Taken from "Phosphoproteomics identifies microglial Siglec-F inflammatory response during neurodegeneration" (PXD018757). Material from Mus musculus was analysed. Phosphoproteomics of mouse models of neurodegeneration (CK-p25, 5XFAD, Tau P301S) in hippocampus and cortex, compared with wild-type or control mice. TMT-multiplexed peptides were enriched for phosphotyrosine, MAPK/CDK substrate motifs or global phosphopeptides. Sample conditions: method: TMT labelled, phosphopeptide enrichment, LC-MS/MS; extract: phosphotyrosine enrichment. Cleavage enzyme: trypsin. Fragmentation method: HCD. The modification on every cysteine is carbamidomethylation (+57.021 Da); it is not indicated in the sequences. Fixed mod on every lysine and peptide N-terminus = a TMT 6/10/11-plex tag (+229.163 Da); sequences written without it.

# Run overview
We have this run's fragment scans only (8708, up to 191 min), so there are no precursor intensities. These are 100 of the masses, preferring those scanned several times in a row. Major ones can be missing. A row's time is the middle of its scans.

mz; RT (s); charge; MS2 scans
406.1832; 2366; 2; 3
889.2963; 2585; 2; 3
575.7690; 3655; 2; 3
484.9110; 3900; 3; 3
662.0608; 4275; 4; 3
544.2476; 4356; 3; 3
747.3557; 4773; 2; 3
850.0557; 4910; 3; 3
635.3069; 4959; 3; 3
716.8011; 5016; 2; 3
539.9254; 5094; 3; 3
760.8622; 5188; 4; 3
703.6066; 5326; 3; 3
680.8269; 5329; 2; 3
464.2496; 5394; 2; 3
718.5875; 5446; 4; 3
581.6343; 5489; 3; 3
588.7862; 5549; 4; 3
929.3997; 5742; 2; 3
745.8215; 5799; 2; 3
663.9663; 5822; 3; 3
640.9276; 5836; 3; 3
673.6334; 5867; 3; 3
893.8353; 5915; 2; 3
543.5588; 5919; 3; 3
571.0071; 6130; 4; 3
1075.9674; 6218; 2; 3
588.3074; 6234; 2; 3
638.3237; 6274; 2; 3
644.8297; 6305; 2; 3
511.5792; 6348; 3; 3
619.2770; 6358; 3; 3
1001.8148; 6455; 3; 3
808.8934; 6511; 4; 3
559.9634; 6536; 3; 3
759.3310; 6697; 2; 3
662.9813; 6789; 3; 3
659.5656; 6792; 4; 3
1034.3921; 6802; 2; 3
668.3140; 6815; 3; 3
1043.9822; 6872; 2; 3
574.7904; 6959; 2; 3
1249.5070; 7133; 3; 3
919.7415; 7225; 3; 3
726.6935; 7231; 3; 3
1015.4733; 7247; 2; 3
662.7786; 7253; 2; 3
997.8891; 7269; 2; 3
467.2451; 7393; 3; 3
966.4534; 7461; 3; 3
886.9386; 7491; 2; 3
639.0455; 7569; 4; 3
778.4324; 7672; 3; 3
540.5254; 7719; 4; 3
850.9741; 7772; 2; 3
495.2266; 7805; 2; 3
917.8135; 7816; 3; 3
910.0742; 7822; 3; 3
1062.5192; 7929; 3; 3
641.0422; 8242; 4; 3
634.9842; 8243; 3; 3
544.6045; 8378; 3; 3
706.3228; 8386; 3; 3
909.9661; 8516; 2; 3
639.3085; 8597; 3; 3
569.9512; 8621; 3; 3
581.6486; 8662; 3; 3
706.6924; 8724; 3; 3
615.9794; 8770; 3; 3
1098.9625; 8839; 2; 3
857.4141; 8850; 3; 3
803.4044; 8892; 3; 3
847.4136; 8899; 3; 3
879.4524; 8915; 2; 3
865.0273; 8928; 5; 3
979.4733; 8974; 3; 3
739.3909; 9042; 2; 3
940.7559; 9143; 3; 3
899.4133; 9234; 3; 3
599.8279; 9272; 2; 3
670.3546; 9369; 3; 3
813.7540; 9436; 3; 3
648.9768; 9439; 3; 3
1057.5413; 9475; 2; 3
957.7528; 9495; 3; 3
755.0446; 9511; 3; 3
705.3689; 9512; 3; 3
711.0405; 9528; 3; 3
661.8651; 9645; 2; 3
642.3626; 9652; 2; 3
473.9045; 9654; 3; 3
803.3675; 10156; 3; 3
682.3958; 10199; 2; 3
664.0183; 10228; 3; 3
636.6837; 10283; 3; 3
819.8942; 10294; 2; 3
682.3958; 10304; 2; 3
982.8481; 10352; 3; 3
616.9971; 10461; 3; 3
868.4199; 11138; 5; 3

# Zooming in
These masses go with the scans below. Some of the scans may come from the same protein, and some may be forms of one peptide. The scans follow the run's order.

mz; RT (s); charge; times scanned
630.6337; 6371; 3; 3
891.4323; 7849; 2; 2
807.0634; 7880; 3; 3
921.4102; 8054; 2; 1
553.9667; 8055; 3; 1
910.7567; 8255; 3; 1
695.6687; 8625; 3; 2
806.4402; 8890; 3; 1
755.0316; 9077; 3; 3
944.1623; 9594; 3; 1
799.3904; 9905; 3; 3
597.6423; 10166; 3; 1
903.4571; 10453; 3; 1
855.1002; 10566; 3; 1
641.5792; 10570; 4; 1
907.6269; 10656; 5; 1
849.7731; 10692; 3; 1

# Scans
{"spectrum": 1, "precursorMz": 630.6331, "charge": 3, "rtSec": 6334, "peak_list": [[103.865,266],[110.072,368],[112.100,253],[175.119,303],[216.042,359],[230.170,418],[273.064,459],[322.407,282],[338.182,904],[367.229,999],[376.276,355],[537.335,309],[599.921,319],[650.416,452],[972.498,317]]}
Suggested sequence: HIGLVY(+79.97)SGM(+15.99)GPDYR (confidence 85%); HIGLVYS(+79.97)GM(+15.99)GPDYR (confidence 5%)
Source protein: Proteasome subunit alpha type-2 (Psma2, P49722)
Assigned peaks under the best match: imm H at 110.072 | y1 at 175.119 | imm Y(ph) at 216.042 | cleaved tag at 230.170 | y2 at 338.182 | b1 at 367.229 | b3 at 537.335 | b4 at 650.416

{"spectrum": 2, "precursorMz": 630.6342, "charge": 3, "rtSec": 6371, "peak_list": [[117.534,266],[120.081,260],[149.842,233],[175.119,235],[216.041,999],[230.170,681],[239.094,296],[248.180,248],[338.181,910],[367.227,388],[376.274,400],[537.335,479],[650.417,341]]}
Same precursor as scan 1. Shared peaks include that scan's b1, b3, b4, y1 and y2.
Suggested sequence: HIGLVY(+79.97)SGM(+15.99)GPDYR (confidence 85%); HIGLVYS(+79.97)GM(+15.99)GPDYR (confidence 5%)
Source protein: Proteasome subunit alpha type-2 (Psma2, P49722)
Assigned peaks under the best match: y1 at 175.119 | imm Y(ph) at 216.041 | cleaved tag at 230.170 | y2 at 338.181 | b1 at 367.227 | b3 at 537.335 | b4 at 650.417

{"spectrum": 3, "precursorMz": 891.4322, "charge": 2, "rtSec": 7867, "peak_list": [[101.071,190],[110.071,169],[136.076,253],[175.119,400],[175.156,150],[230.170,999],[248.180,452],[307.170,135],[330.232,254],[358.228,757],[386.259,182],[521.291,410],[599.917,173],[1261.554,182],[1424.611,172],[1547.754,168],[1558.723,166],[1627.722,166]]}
Suggested sequence: QYPYNNLY(+79.97)LER (confidence 60%); QYPY(+79.97)NNLYLER (confidence 30%)
Source protein: NADH dehydrogenase [ubiquinone] 1 beta subcomplex subunit 8, mitochondrial (Ndufb8, Q9D6J5)
Assigned peaks under the best match: imm Q at 101.071 | imm Y at 136.076 | y1 at 175.119 | cleaved tag at 230.170 | a1 at 330.232 | b1 at 358.228 | b2 at 521.291 | y9 at 1261.554 | y10 at 1424.611

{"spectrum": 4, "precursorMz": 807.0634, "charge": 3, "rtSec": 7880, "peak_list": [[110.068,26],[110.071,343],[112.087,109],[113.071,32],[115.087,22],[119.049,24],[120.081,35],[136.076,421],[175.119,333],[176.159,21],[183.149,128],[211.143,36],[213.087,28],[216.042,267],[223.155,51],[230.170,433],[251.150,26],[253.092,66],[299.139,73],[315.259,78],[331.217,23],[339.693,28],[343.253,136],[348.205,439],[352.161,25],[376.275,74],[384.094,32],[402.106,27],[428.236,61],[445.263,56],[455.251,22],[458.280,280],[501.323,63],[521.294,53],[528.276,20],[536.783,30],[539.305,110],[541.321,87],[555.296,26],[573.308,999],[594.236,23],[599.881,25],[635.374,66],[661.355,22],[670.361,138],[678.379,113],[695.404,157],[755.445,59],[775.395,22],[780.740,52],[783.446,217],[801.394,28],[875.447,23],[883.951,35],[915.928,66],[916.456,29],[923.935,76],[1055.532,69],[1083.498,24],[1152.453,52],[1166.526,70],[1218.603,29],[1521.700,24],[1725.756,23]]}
Suggested sequence: IDDPIY(+79.97)GTYYVDHINRR (confidence 98%)
Source protein: Membrane-associated guanylate kinase, WW and PDZ domain-containing protein 2 (Magi2, Q9WVQ1)
Assigned peaks: imm H at 110.071 | imm R-NH3 at 112.087 | imm Y at 136.076 | y1 at 175.119 | internal PI-CO at 183.149 | internal PI at 211.143 | internal DP at 213.087 | imm Y(ph) at 216.042 | internal HI-CO at 223.155 | cleaved tag at 230.170 | internal HI at 251.150 | internal DH at 253.092 | a1 at 315.259 | y2 at 331.217 | y5-NH3++ at 339.693 | b1 at 343.253 | y5++ at 348.205 | internal VDH at 352.161 | internal Y(+79.97)GT-H2O at 384.094 | internal Y(+79.97)GT at 402.106 | y3-NH3 at 428.236 | y3 at 445.263 | y7++ at 455.251 | b2 at 458.280 | internal HINR at 521.294 | y8-NH3++ at 528.276 | y8++ at 536.783 | y4-NH3 at 541.321 | b3-H2O at 555.296 | b3 at 573.308 | b4 at 670.361 | y5-NH3 at 678.379 | y5 at 695.404 | a5 at 755.445 | b5 at 783.446 | y14++ at 923.935 | y8-NH3 at 1055.532 | b7 at 1083.498 | b8-H2O at 1166.526 | y9-NH3 at 1218.603

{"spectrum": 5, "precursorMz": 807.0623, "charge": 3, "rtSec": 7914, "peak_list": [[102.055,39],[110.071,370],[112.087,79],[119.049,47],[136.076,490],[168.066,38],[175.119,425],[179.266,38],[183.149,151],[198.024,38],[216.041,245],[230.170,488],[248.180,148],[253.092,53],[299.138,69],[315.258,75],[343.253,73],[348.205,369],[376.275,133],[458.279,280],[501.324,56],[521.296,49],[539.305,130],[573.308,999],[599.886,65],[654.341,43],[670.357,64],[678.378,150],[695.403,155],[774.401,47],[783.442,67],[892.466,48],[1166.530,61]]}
The same precursor as scan 4. Recurring here: scan 4's b1, b2, b3, b4, b5, y1, y5 and y5++.
Suggested sequence: IDDPIY(+79.97)GTYYVDHINRR (confidence 65%); IDDPIYGTY(+79.97)YVDHINRR (confidence 10%); IDDPIYGTYY(+79.97)VDHINRR (confidence 10%); another sequence or form (confidence 15%)
Source protein: Membrane-associated guanylate kinase, WW and PDZ domain-containing protein 2 (Magi2, Q9WVQ1)
Assigned peaks under the best match: imm H at 110.071 | imm R-NH3 at 112.087 | imm Y at 136.076 | y1 at 175.119 | imm Y(ph) at 216.041 | cleaved tag at 230.170 | internal DH at 253.092 | a1 at 315.258 | b1 at 343.253 | y5++ at 348.205 | b2 at 458.279 | internal HINR at 521.296 | b3 at 573.308 | b4 at 670.357 | y5-NH3 at 678.378 | y5 at 695.403 | prec-H3PO4+++ at 774.401 | b5 at 783.442 | y7-NH3 at 892.466 | b8-H2O at 1166.530

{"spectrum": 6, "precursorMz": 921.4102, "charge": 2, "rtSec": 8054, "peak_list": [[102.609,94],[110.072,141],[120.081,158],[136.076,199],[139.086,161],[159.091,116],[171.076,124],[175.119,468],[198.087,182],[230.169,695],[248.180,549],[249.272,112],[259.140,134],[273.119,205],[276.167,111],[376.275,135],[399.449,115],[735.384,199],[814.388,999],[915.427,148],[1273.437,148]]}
Suggested sequence: no confident match

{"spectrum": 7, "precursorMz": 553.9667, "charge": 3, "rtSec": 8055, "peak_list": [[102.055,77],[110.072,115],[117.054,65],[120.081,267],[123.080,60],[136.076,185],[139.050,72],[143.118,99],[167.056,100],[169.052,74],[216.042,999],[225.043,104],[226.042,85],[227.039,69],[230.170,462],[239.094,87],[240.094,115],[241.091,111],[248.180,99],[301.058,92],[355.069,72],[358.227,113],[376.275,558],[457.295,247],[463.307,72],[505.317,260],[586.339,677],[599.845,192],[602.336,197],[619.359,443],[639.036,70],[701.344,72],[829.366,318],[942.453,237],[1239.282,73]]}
Suggested sequence: QVEY(+79.97)LVNEK (confidence 99%)
Source protein: Aspartate aminotransferase, cytoplasmic (Got1, P05201)
Assigned peaks: imm E at 102.055 | imm Y at 136.076 | imm Y(ph) at 216.042 | cleaved tag at 230.170 | b1 at 358.227 | y1 at 376.275 | b2 at 457.295 | y2 at 505.317 | b3 at 586.339 | y3-NH3 at 602.336 | y3 at 619.359 | b4 at 829.366 | b5 at 942.453

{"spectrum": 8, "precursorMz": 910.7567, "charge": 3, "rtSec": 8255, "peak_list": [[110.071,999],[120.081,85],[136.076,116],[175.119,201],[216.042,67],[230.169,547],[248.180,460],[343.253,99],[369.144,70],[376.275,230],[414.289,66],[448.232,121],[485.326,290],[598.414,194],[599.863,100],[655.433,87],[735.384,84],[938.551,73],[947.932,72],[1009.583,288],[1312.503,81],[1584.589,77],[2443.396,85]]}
Suggested sequence: LAALGPEGAHGDTTFEY(+79.97)QDLCR (confidence 80%); LAALGPEGAHGDT(+79.97)TFEYQDLCR (confidence 5%); another sequence or form (confidence 15%)
Source protein: Receptor-type tyrosine-protein phosphatase-like N (Ptprn, Q60673)
Assigned peaks under the best match: imm H at 110.071 | imm F at 120.081 | imm Y at 136.076 | y1 at 175.119 | imm Y(ph) at 216.042 | cleaved tag at 230.169 | b1 at 343.253 | b2 at 414.289 | y3 at 448.232 | b3 at 485.326 | b4 at 598.414 | b5 at 655.433 | b8 at 938.551 | b9 at 1009.583 | y12 at 1584.589

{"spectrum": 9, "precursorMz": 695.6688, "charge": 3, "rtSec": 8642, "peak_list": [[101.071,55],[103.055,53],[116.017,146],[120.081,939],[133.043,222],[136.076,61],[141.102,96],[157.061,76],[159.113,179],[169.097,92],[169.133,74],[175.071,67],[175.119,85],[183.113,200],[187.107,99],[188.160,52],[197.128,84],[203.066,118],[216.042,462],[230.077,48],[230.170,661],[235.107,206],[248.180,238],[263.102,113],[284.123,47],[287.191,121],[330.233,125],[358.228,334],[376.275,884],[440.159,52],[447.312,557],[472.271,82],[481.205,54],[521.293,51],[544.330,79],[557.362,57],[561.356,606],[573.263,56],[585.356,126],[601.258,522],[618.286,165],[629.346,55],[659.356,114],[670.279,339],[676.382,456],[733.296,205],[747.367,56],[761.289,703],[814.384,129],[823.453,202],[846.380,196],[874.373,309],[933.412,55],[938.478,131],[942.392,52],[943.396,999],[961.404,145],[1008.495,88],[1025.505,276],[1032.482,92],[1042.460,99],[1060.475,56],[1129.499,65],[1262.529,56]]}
Suggested sequence: GAY(+79.97)CLSVSDFDNAK (confidence 99%)
Source protein: Proto-oncogene tyrosine-protein kinase Src (Src, P05480)
Assigned peaks: imm F at 120.081 | imm C(cam) at 133.043 | imm Y at 136.076 | internal SV-CO at 159.113 | internal SV-H2O at 169.097 | internal SD-CO at 175.071 | internal SV at 187.107 | internal SD at 203.066 | imm Y(ph) at 216.042 | internal DN at 230.077 | cleaved tag at 230.170 | internal DF-CO at 235.107 | internal DF at 263.102 | b1 at 287.191 | a2 at 330.233 | b2 at 358.228 | y1 at 376.275 | y2 at 447.312 | y3-NH3 at 544.330 | y3 at 561.356 | a3 at 573.263 | b3 at 601.258 | y4-NH3 at 659.356 | y4 at 676.382 | a4 at 733.296 | b4 at 761.289 | y5 at 823.453 | a5 at 846.380 | b5 at 874.373 | a6 at 933.412 | y6 at 938.478 | b6-H2O at 943.396 | b6 at 961.404 | y7 at 1025.505 | a7 at 1032.482 | b7-H2O at 1042.460 | b7 at 1060.475 | b8-H2O at 1129.499 | b9 at 1262.529

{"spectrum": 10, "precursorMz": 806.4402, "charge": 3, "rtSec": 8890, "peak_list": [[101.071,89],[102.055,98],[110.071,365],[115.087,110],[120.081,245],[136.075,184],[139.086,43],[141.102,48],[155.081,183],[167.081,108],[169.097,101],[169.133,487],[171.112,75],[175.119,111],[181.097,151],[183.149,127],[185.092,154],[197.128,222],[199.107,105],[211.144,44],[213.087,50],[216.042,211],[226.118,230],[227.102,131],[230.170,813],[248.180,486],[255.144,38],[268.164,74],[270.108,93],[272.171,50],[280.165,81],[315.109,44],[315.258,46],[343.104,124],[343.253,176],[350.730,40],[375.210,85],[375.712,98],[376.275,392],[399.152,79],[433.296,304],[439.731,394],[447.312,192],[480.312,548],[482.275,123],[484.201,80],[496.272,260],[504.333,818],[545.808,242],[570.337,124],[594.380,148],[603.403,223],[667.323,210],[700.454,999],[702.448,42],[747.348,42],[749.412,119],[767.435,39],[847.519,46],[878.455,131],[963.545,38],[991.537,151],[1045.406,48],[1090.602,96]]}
Suggested sequence: LHPGDELVY(+79.97)VDGIPVAGK (confidence 99%)
Source protein: Membrane-associated guanylate kinase, WW and PDZ domain-containing protein 2 (Magi2, Q9WVQ1)
Assigned peaks: imm E at 102.055 | imm H at 110.071 | imm Y at 136.075 | internal PG at 155.081 | internal PV-CO at 169.133 | internal GI at 171.112 | internal IP-CO at 183.149 | internal PV at 197.128 | internal IP at 211.144 | imm Y(ph) at 216.042 | cleaved tag at 230.170 | internal GIP at 268.164 | internal PGD at 270.108 | internal VY(+79.97)-CO at 315.109 | a1 at 315.258 | internal VY(+79.97) at 343.104 | b1 at 343.253 | y5++ at 350.730 | b5++ at 375.210 | y1 at 376.275 | internal PGDE at 399.152 | y2 at 433.296 | b6++ at 439.731 | b2 at 480.312 | b7++ at 496.272 | y3 at 504.333 | b8++ at 545.808 | y4 at 603.403 | b9++ at 667.323 | y5 at 700.454 | b5 at 749.412 | b6 at 878.455 | a7 at 963.545 | b7 at 991.537 | b8 at 1090.602

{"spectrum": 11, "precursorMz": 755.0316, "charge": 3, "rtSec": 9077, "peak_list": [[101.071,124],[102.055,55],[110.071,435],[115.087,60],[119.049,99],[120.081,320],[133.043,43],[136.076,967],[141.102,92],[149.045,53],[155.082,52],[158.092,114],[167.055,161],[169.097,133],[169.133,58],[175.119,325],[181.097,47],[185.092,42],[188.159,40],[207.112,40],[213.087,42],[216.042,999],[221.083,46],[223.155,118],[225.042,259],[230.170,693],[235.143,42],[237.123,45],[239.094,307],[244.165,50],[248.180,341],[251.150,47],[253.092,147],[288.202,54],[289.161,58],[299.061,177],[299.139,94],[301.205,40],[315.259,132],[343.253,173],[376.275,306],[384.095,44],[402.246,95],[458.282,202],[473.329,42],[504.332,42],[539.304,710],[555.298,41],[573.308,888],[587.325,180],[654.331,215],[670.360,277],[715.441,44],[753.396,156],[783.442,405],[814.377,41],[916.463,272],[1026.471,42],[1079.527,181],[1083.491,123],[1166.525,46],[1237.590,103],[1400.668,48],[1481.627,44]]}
Compared with scan 4, the neutral mass is about 156.10 Da lighter. Shared peaks include that scan's b1, b2, b3, b4, b5, b7 and y1. Shifted by that mass: scan 4's y3 to 289.161 (y2 here), y5 to 539.304 (y4 here).
Suggested sequence: IDDPIY(+79.97)GTYYVDHINR (confidence 99%)
Source protein: Membrane-associated guanylate kinase, WW and PDZ domain-containing protein 2 (Magi2, Q9WVQ1)
Assigned peaks: imm H at 110.071 | imm Y at 136.076 | y1-NH3 at 158.092 | y1 at 175.119 | internal DP-CO at 185.092 | internal DP at 213.087 | imm Y(ph) at 216.042 | internal HI-CO at 223.155 | cleaved tag at 230.170 | internal HI at 251.150 | internal DH at 253.092 | y2 at 289.161 | a1 at 315.259 | b1 at 343.253 | y3 at 402.246 | b2 at 458.282 | y4 at 539.304 | b3-H2O at 555.298 | b3 at 573.308 | y5 at 654.331 | b4 at 670.360 | y6 at 753.396 | b5 at 783.442 | y7 at 916.463 | b6 at 1026.471 | y8 at 1079.527 | b7 at 1083.491 | b8-H2O at 1166.525 | y10 at 1237.590

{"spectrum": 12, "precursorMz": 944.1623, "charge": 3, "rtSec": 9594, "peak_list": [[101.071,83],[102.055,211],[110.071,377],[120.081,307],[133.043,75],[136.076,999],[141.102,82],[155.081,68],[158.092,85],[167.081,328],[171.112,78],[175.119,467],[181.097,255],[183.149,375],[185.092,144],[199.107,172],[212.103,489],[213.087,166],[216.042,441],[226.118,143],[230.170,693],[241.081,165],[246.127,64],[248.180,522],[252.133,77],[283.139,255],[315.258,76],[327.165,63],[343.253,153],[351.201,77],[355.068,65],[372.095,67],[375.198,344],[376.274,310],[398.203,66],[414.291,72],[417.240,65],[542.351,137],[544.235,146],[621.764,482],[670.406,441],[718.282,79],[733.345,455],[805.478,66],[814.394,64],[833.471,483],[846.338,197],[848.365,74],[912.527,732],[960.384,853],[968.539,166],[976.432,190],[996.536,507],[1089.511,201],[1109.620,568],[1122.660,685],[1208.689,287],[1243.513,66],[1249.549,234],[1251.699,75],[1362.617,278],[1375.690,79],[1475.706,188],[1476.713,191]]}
Suggested sequence: LAQQYYLVY(+79.97)QEPIPTAQLVQR (confidence 99%)
Source protein: Proteasome subunit alpha type-2 (Psma2, P49722)
Assigned peaks: imm Q at 101.071 | imm E at 102.055 | imm Y at 136.076 | y1-NH3 at 158.092 | y1 at 175.119 | imm Y(ph) at 216.042 | cleaved tag at 230.170 | a1 at 315.258 | b1 at 343.253 | internal PTAQ at 398.203 | b2 at 414.291 | b3 at 542.351 | b4 at 670.406 | a5 at 805.478 | b5 at 833.471 | y8 at 912.527 | a6 at 968.539 | b6 at 996.536 | b7 at 1109.620 | y10 at 1122.660 | b8 at 1208.689 | y11 at 1251.699

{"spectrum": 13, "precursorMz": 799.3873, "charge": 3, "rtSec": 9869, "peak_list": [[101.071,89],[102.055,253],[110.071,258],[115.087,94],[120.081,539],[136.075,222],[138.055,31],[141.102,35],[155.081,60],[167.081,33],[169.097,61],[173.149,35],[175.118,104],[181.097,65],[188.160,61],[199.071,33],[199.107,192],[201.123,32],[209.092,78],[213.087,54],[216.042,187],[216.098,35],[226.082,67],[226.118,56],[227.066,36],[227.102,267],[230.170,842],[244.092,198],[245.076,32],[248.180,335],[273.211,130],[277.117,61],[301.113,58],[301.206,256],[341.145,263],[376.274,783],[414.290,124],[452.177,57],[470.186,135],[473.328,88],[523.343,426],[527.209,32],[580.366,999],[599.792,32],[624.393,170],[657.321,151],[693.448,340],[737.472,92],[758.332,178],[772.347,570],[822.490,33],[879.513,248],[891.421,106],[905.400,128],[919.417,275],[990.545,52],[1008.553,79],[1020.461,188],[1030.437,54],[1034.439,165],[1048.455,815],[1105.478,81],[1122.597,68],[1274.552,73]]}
Suggested sequence: ALY(+79.97)DFEPENEGELGFK (confidence 99%)
Source protein: Endophilin-A1 (Sh3gl2, Q62420)
Assigned peaks: imm E at 102.055 | imm F at 120.081 | imm Y at 136.075 | internal EP-CO at 199.107 | internal EP-H2O at 209.092 | imm Y(ph) at 216.042 | internal EN-CO at 216.098 | internal EN-H2O at 226.082 | internal EP at 227.102 | cleaved tag at 230.170 | internal EN at 244.092 | a1 at 273.211 | internal FE at 277.117 | internal NEG at 301.113 | b1 at 301.206 | internal PEN at 341.145 | y1 at 376.274 | b2 at 414.290 | internal EPEN at 470.186 | y2 at 523.343 | internal PENEG at 527.209 | y3 at 580.366 | b3 at 657.321 | y4 at 693.448 | b4 at 772.347 | y5 at 822.490 | y6 at 879.513 | a5 at 891.421 | b5 at 919.417 | y7-H2O at 990.545 | y7 at 1008.553 | a6 at 1020.461 | b6-H2O at 1030.437 | b6 at 1048.455 | y8 at 1122.597 | b8 at 1274.552

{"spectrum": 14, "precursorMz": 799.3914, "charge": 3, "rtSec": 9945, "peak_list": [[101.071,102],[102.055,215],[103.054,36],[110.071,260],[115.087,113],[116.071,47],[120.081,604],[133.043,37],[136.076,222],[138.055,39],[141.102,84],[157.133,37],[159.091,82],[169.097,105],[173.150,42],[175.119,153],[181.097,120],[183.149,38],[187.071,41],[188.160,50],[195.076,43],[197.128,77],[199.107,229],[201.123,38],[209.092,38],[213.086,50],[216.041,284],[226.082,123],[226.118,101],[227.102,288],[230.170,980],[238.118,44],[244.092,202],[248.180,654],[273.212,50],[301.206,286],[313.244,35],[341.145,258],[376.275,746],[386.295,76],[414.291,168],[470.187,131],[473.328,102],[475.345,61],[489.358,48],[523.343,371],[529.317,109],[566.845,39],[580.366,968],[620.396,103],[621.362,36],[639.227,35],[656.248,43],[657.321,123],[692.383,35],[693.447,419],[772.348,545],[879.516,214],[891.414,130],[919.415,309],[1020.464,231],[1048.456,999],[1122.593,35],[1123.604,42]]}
Same precursor as scan 13. The peaks in common include scan 13's b5, b6, y1, y2, y3, y4, y6 and y8.
Suggested sequence: ALY(+79.97)DFEPENEGELGFK (confidence 99%)
Source protein: Endophilin-A1 (Sh3gl2, Q62420)
Assigned peaks: imm E at 102.055 | imm F at 120.081 | imm Y at 136.076 | internal EG at 187.071 | internal EP-CO at 199.107 | internal EP-H2O at 209.092 | imm Y(ph) at 216.041 | internal EN-H2O at 226.082 | internal EP at 227.102 | cleaved tag at 230.170 | internal EN at 244.092 | a1 at 273.212 | b1 at 301.206 | internal PEN at 341.145 | y1 at 376.275 | a2 at 386.295 | b2 at 414.291 | internal EPEN at 470.187 | y2 at 523.343 | y3 at 580.366 | internal PENEGE at 656.248 | b3 at 657.321 | y4 at 693.447 | b4 at 772.348 | y6 at 879.516 | b5 at 919.415 | a6 at 1020.464 | b6 at 1048.456 | y8 at 1122.593 | y8 isotope at 1123.604

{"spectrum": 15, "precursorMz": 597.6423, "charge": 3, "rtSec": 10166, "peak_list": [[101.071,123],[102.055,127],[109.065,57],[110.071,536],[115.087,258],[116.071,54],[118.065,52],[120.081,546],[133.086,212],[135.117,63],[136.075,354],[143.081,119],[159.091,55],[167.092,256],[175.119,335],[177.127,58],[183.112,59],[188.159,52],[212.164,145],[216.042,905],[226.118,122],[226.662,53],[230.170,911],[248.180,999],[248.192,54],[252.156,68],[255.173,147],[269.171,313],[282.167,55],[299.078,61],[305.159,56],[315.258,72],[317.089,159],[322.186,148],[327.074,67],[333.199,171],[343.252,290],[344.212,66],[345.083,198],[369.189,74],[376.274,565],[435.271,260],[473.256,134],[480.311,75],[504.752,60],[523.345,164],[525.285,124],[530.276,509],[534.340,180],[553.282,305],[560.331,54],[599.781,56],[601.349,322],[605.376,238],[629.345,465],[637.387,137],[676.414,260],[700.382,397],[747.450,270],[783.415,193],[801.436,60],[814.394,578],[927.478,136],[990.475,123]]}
Suggested sequence: NEGVATY(+79.97)AAAVLFR (confidence 99%)
Source protein: Catenin beta-1 (Ctnnb1, Q02248)
Assigned peaks: imm E at 102.055 | imm F at 120.081 | imm Y at 136.075 | y1 at 175.119 | imm Y(ph) at 216.042 | cleaved tag at 230.170 | y2-NH3 at 305.159 | y2 at 322.186 | b1 at 344.212 | y3 at 435.271 | b2 at 473.256 | b3 at 530.276 | y4 at 534.340 | a4 at 601.349 | y5 at 605.376 | b4 at 629.345 | y6 at 676.414 | b5 at 700.382 | y7 at 747.450 | b6-H2O at 783.415 | b6 at 801.436 | y8 at 990.475

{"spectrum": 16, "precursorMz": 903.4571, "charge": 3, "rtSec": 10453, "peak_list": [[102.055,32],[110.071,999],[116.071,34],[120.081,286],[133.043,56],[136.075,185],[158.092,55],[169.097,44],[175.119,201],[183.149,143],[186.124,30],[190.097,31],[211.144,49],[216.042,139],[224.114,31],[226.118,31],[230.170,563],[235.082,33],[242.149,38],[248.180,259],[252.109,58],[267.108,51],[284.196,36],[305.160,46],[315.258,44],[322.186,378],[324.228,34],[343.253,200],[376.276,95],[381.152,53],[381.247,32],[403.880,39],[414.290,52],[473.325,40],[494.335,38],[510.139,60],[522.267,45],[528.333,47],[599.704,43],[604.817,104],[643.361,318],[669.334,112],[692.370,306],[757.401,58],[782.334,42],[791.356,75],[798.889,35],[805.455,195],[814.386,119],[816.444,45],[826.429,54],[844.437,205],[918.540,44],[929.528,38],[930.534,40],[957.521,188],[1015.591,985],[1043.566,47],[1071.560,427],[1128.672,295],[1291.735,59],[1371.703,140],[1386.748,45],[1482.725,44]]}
Suggested sequence: IANDNSLNHEY(+79.97)LPILGLAEFR (confidence 99%)
Source protein: Aspartate aminotransferase, cytoplasmic (Got1, P05201)
Assigned peaks: imm E at 102.055 | imm H at 110.071 | imm F at 120.081 | imm Y at 136.075 | y1-NH3 at 158.092 | y1 at 175.119 | internal LP-CO at 183.149 | internal LP at 211.144 | imm Y(ph) at 216.042 | internal NH-CO at 224.114 | y3++ at 226.118 | cleaved tag at 230.170 | internal GLA at 242.149 | internal NH at 252.109 | internal HE at 267.108 | internal ILG at 284.196 | y2-NH3 at 305.160 | a1 at 315.258 | y2 at 322.186 | internal LPI at 324.228 | b1 at 343.253 | internal NHE at 381.152 | internal PILG at 381.247 | b2 at 414.290 | internal PILGL at 494.335 | internal HEY(+79.97) at 510.139 | y4 at 522.267 | b3 at 528.333 | b9++ at 604.817 | b4 at 643.361 | b10++ at 669.334 | y6 at 692.370 | b5 at 757.401 | b11-NH3++ at 782.334 | y7 at 805.455 | a6 at 816.444 | b6-H2O at 826.429 | b6 at 844.437 | y8 at 918.540 | a7 at 929.528 | a7 isotope at 930.534 | b7 at 957.521 | y9 at 1015.591 | a8 at 1043.566 | b8 at 1071.560 | y10 at 1128.672 | y11 at 1371.703 | y12-H2O at 1482.725

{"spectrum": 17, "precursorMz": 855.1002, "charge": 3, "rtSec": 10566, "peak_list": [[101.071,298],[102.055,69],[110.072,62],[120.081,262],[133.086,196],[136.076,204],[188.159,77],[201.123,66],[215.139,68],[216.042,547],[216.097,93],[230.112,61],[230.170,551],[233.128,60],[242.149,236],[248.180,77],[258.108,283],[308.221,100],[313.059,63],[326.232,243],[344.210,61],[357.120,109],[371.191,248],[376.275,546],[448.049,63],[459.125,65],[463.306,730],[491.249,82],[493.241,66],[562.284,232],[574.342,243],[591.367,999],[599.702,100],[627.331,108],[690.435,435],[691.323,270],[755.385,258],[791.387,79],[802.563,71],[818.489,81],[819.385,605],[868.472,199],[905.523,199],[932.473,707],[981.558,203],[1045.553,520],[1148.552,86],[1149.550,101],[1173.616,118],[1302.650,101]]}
Suggested sequence: NM(+15.99)AEQIIQEIY(+79.97)SQVQSK (confidence 98%)
Source protein: Transketolase (Tkt, P40142)
Assigned peaks: imm Q at 101.071 | imm E at 102.055 | imm Y at 136.076 | imm Y(ph) at 216.042 | internal SQ at 216.097 | internal EQ-CO at 230.112 | cleaved tag at 230.170 | internal QI at 242.149 | internal EQ at 258.108 | b1 at 344.210 | internal IY(+79.97) at 357.120 | internal EQI at 371.191 | y1 at 376.275 | internal Y(+79.97)SQ at 459.125 | y2 at 463.306 | b2 at 491.249 | b3 at 562.284 | y3-NH3 at 574.342 | y3 at 591.367 | b4-CH4SO at 627.331 | y4 at 690.435 | b4 at 691.323 | b5-CH4SO at 755.385 | a5 at 791.387 | y5 at 818.489 | b5 at 819.385 | b6-CH4SO at 868.472 | y6 at 905.523 | b6 at 932.473 | b7-CH4SO at 981.558 | b7 at 1045.553 | y7 at 1148.552 | y7 isotope at 1149.550 | b8 at 1173.616 | b9 at 1302.650

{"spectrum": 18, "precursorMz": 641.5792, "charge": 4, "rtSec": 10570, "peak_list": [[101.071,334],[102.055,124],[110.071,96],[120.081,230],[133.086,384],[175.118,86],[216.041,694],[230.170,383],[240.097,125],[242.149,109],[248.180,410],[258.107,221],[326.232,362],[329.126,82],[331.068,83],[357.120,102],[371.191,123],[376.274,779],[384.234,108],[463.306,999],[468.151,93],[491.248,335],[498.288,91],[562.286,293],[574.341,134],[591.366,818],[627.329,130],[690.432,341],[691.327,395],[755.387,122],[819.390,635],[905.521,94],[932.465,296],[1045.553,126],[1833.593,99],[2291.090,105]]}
The same neutral mass as scan 17, at another charge and at about the same time. The peaks in common include that scan's b5, b6, b7, y1, y2, y3, y4 and y6.
Suggested sequence: NM(+15.99)AEQIIQEIY(+79.97)SQVQSK (confidence 95%)
Source protein: Transketolase (Tkt, P40142)
Assigned peaks: imm Q at 101.071 | imm E at 102.055 | imm Y(ph) at 216.041 | cleaved tag at 230.170 | internal EQ-H2O at 240.097 | internal QI at 242.149 | internal EQ at 258.107 | internal IY(+79.97)-CO at 329.126 | internal Y(+79.97)S at 331.068 | internal IY(+79.97) at 357.120 | internal EQI at 371.191 | y1 at 376.274 | y2 at 463.306 | b2 at 491.248 | b3-CH4SO at 498.288 | b3 at 562.286 | y3-NH3 at 574.341 | y3 at 591.366 | b4-CH4SO at 627.329 | y4 at 690.432 | b4 at 691.327 | b5-CH4SO at 755.387 | b5 at 819.390 | y6 at 905.521 | b6 at 932.465 | b7 at 1045.553

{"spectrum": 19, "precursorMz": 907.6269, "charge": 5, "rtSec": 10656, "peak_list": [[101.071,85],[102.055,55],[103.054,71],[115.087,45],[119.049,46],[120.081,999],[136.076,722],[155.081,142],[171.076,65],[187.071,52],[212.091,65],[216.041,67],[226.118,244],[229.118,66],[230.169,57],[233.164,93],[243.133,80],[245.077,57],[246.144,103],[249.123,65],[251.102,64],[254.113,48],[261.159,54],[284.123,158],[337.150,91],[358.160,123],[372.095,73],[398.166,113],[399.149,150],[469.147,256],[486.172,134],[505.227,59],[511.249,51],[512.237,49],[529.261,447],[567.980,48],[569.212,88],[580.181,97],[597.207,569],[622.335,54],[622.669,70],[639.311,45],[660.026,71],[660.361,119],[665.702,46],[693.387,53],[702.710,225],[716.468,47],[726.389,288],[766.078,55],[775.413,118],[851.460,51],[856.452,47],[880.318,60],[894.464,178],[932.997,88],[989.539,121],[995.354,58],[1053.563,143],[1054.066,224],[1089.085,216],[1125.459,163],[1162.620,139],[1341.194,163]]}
Suggested sequence: KEPEERPTFEYLQAFLEDYFTSTEPQY(+79.97)QPGENL (confidence 85%); another sequence or form (confidence 15%)
Source protein: Proto-oncogene tyrosine-protein kinase Src (Src, P05480)
Assigned peaks: imm Q at 101.071 | imm E at 102.055 | imm F at 120.081 | imm Y at 136.076 | internal PG at 155.081 | internal GE at 187.071 | imm Y(ph) at 216.041 | internal PQ at 226.118 | y2-NH3 at 229.118 | cleaved tag at 230.169 | internal FL-CO at 233.164 | internal LE at 243.133 | internal ED at 245.077 | y2 at 246.144 | internal TF at 249.123 | internal FL at 261.159 | internal PGE at 284.123 | y3-NH3 at 358.160 | internal QY(+79.97) at 372.095 | internal PGEN at 398.166 | internal PQY(+79.97) at 469.147 | internal FLED at 505.227 | y5-H2O at 511.249 | y5-NH3 at 512.237 | y5 at 529.261 | b10+++ at 567.980 | internal PQY(+79.97)Q at 597.207 | b11+++ at 622.335 | b11+++ isotope at 622.669 | y6-H2O at 639.311 | b12+++ at 660.026 | b12+++ isotope at 660.361 | b13+++ at 702.710 | b2 at 716.468 | b14+++ at 726.389 | b15+++ at 775.413 | b10++ at 851.460 | b18+++ at 894.464 | b11++ at 932.997 | b12++ at 989.539 | b13++ at 1053.563 | b13++ isotope at 1054.066 | b14++ at 1089.085 | y9 at 1125.459 | b15++ at 1162.620 | b18++ at 1341.194

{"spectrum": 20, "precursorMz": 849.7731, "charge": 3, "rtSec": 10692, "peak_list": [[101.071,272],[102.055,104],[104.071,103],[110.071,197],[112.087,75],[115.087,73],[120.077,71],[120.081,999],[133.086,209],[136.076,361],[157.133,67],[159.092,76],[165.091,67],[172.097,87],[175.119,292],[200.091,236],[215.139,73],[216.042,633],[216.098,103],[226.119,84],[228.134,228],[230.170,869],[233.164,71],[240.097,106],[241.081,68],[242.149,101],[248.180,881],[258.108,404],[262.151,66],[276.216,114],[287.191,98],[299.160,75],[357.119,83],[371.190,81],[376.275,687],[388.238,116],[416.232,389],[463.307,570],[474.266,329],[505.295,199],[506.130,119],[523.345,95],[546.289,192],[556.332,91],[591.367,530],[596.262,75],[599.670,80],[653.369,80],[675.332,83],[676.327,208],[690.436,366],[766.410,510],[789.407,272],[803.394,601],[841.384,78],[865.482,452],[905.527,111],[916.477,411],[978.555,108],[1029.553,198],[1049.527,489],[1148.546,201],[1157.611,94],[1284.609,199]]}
Relative to scan 17, this peptide measures about 15.98 Da lighter. Shared peaks include that scan's y1, y2, y3, y4, y6 and y7. Moved by the same mass: scan 17's b4 to 675.332, b5 to 803.394, b6 to 916.477, b7 to 1029.553, b8 to 1157.611.
Suggested sequence: NMAEQIIQEIY(+79.97)SQVQSK (confidence 98%)
Source protein: Transketolase (Tkt, P40142)
Assigned peaks: imm Q at 101.071 | imm E at 102.055 | imm Y at 136.076 | imm Y(ph) at 216.042 | cleaved tag at 230.170 | internal EQI at 371.190 | y1 at 376.275 | y2 at 463.307 | b3 at 546.289 | y3 at 591.367 | b4 at 675.332 | y4 at 690.436 | b5 at 803.394 | y6 at 905.527 | b6 at 916.477 | b7 at 1029.553 | y7 at 1148.546 | b8 at 1157.611

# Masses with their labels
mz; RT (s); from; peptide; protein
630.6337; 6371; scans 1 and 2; HIGLVY(+79.97)SGM(+15.99)GPDYR (site uncertain); Psma2
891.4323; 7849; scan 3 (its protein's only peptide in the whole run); QYPYNNLY(+79.97)LER (site uncertain); Ndufb8 (rests on one peptide)
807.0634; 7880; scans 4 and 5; IDDPIY(+79.97)GTYYVDHINRR; Magi2
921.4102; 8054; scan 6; unassigned; -
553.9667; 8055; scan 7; QVEY(+79.97)LVNEK; Got1
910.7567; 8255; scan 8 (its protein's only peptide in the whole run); LAALGPEGAHGDTTFEY(+79.97)QDLCR (site uncertain); Ptprn (rests on one peptide)
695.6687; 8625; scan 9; GAY(+79.97)CLSVSDFDNAK; Src
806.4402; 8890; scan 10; LHPGDELVY(+79.97)VDGIPVAGK; Magi2
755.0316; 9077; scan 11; IDDPIY(+79.97)GTYYVDHINR; Magi2
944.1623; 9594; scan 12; LAQQYYLVY(+79.97)QEPIPTAQLVQR; Psma2
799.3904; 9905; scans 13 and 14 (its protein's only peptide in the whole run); ALY(+79.97)DFEPENEGELGFK; Sh3gl2 (rests on one peptide)
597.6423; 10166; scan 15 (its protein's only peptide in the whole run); NEGVATY(+79.97)AAAVLFR; Ctnnb1 (rests on one peptide)
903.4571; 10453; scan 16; IANDNSLNHEY(+79.97)LPILGLAEFR; Got1
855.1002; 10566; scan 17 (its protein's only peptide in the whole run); NM(+15.99)AEQIIQEIY(+79.97)SQVQSK; Tkt (rests on one peptide)
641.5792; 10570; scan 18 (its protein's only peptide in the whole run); NM(+15.99)AEQIIQEIY(+79.97)SQVQSK; Tkt (rests on one peptide)
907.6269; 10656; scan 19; KEPEERPTFEYLQAFLEDYFTSTEPQY(+79.97)QPGENL; Src
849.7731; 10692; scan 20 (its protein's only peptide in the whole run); NMAEQIIQEIY(+79.97)SQVQSK; Tkt (rests on one peptide)

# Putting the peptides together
- Scans 1, 2 and 12: 2 peptides of Proteasome subunit alpha type-2 (Psma2, P49722). These scans cover residues 71-84 and 93-113 of its 234 residues.
- Scans 4, 5, 10 and 11: 3 peptides of Membrane-associated guanylate kinase, WW and PDZ domain-containing protein 2 (Magi2, Q9WVQ1). These scans cover residues 356-372 and 818-835 of its 1275 residues.
- Scans 7 and 16: 2 peptides of Aspartate aminotransferase, cytoplasmic (Got1, P05201). These scans cover residues 61-81 and 370-378 of its 413 residues.
- Scans 9 and 19: 2 peptides of Proto-oncogene tyrosine-protein kinase Src (Src, P05480). These scans cover residues 184-197 and 503-535 of its 535 residues.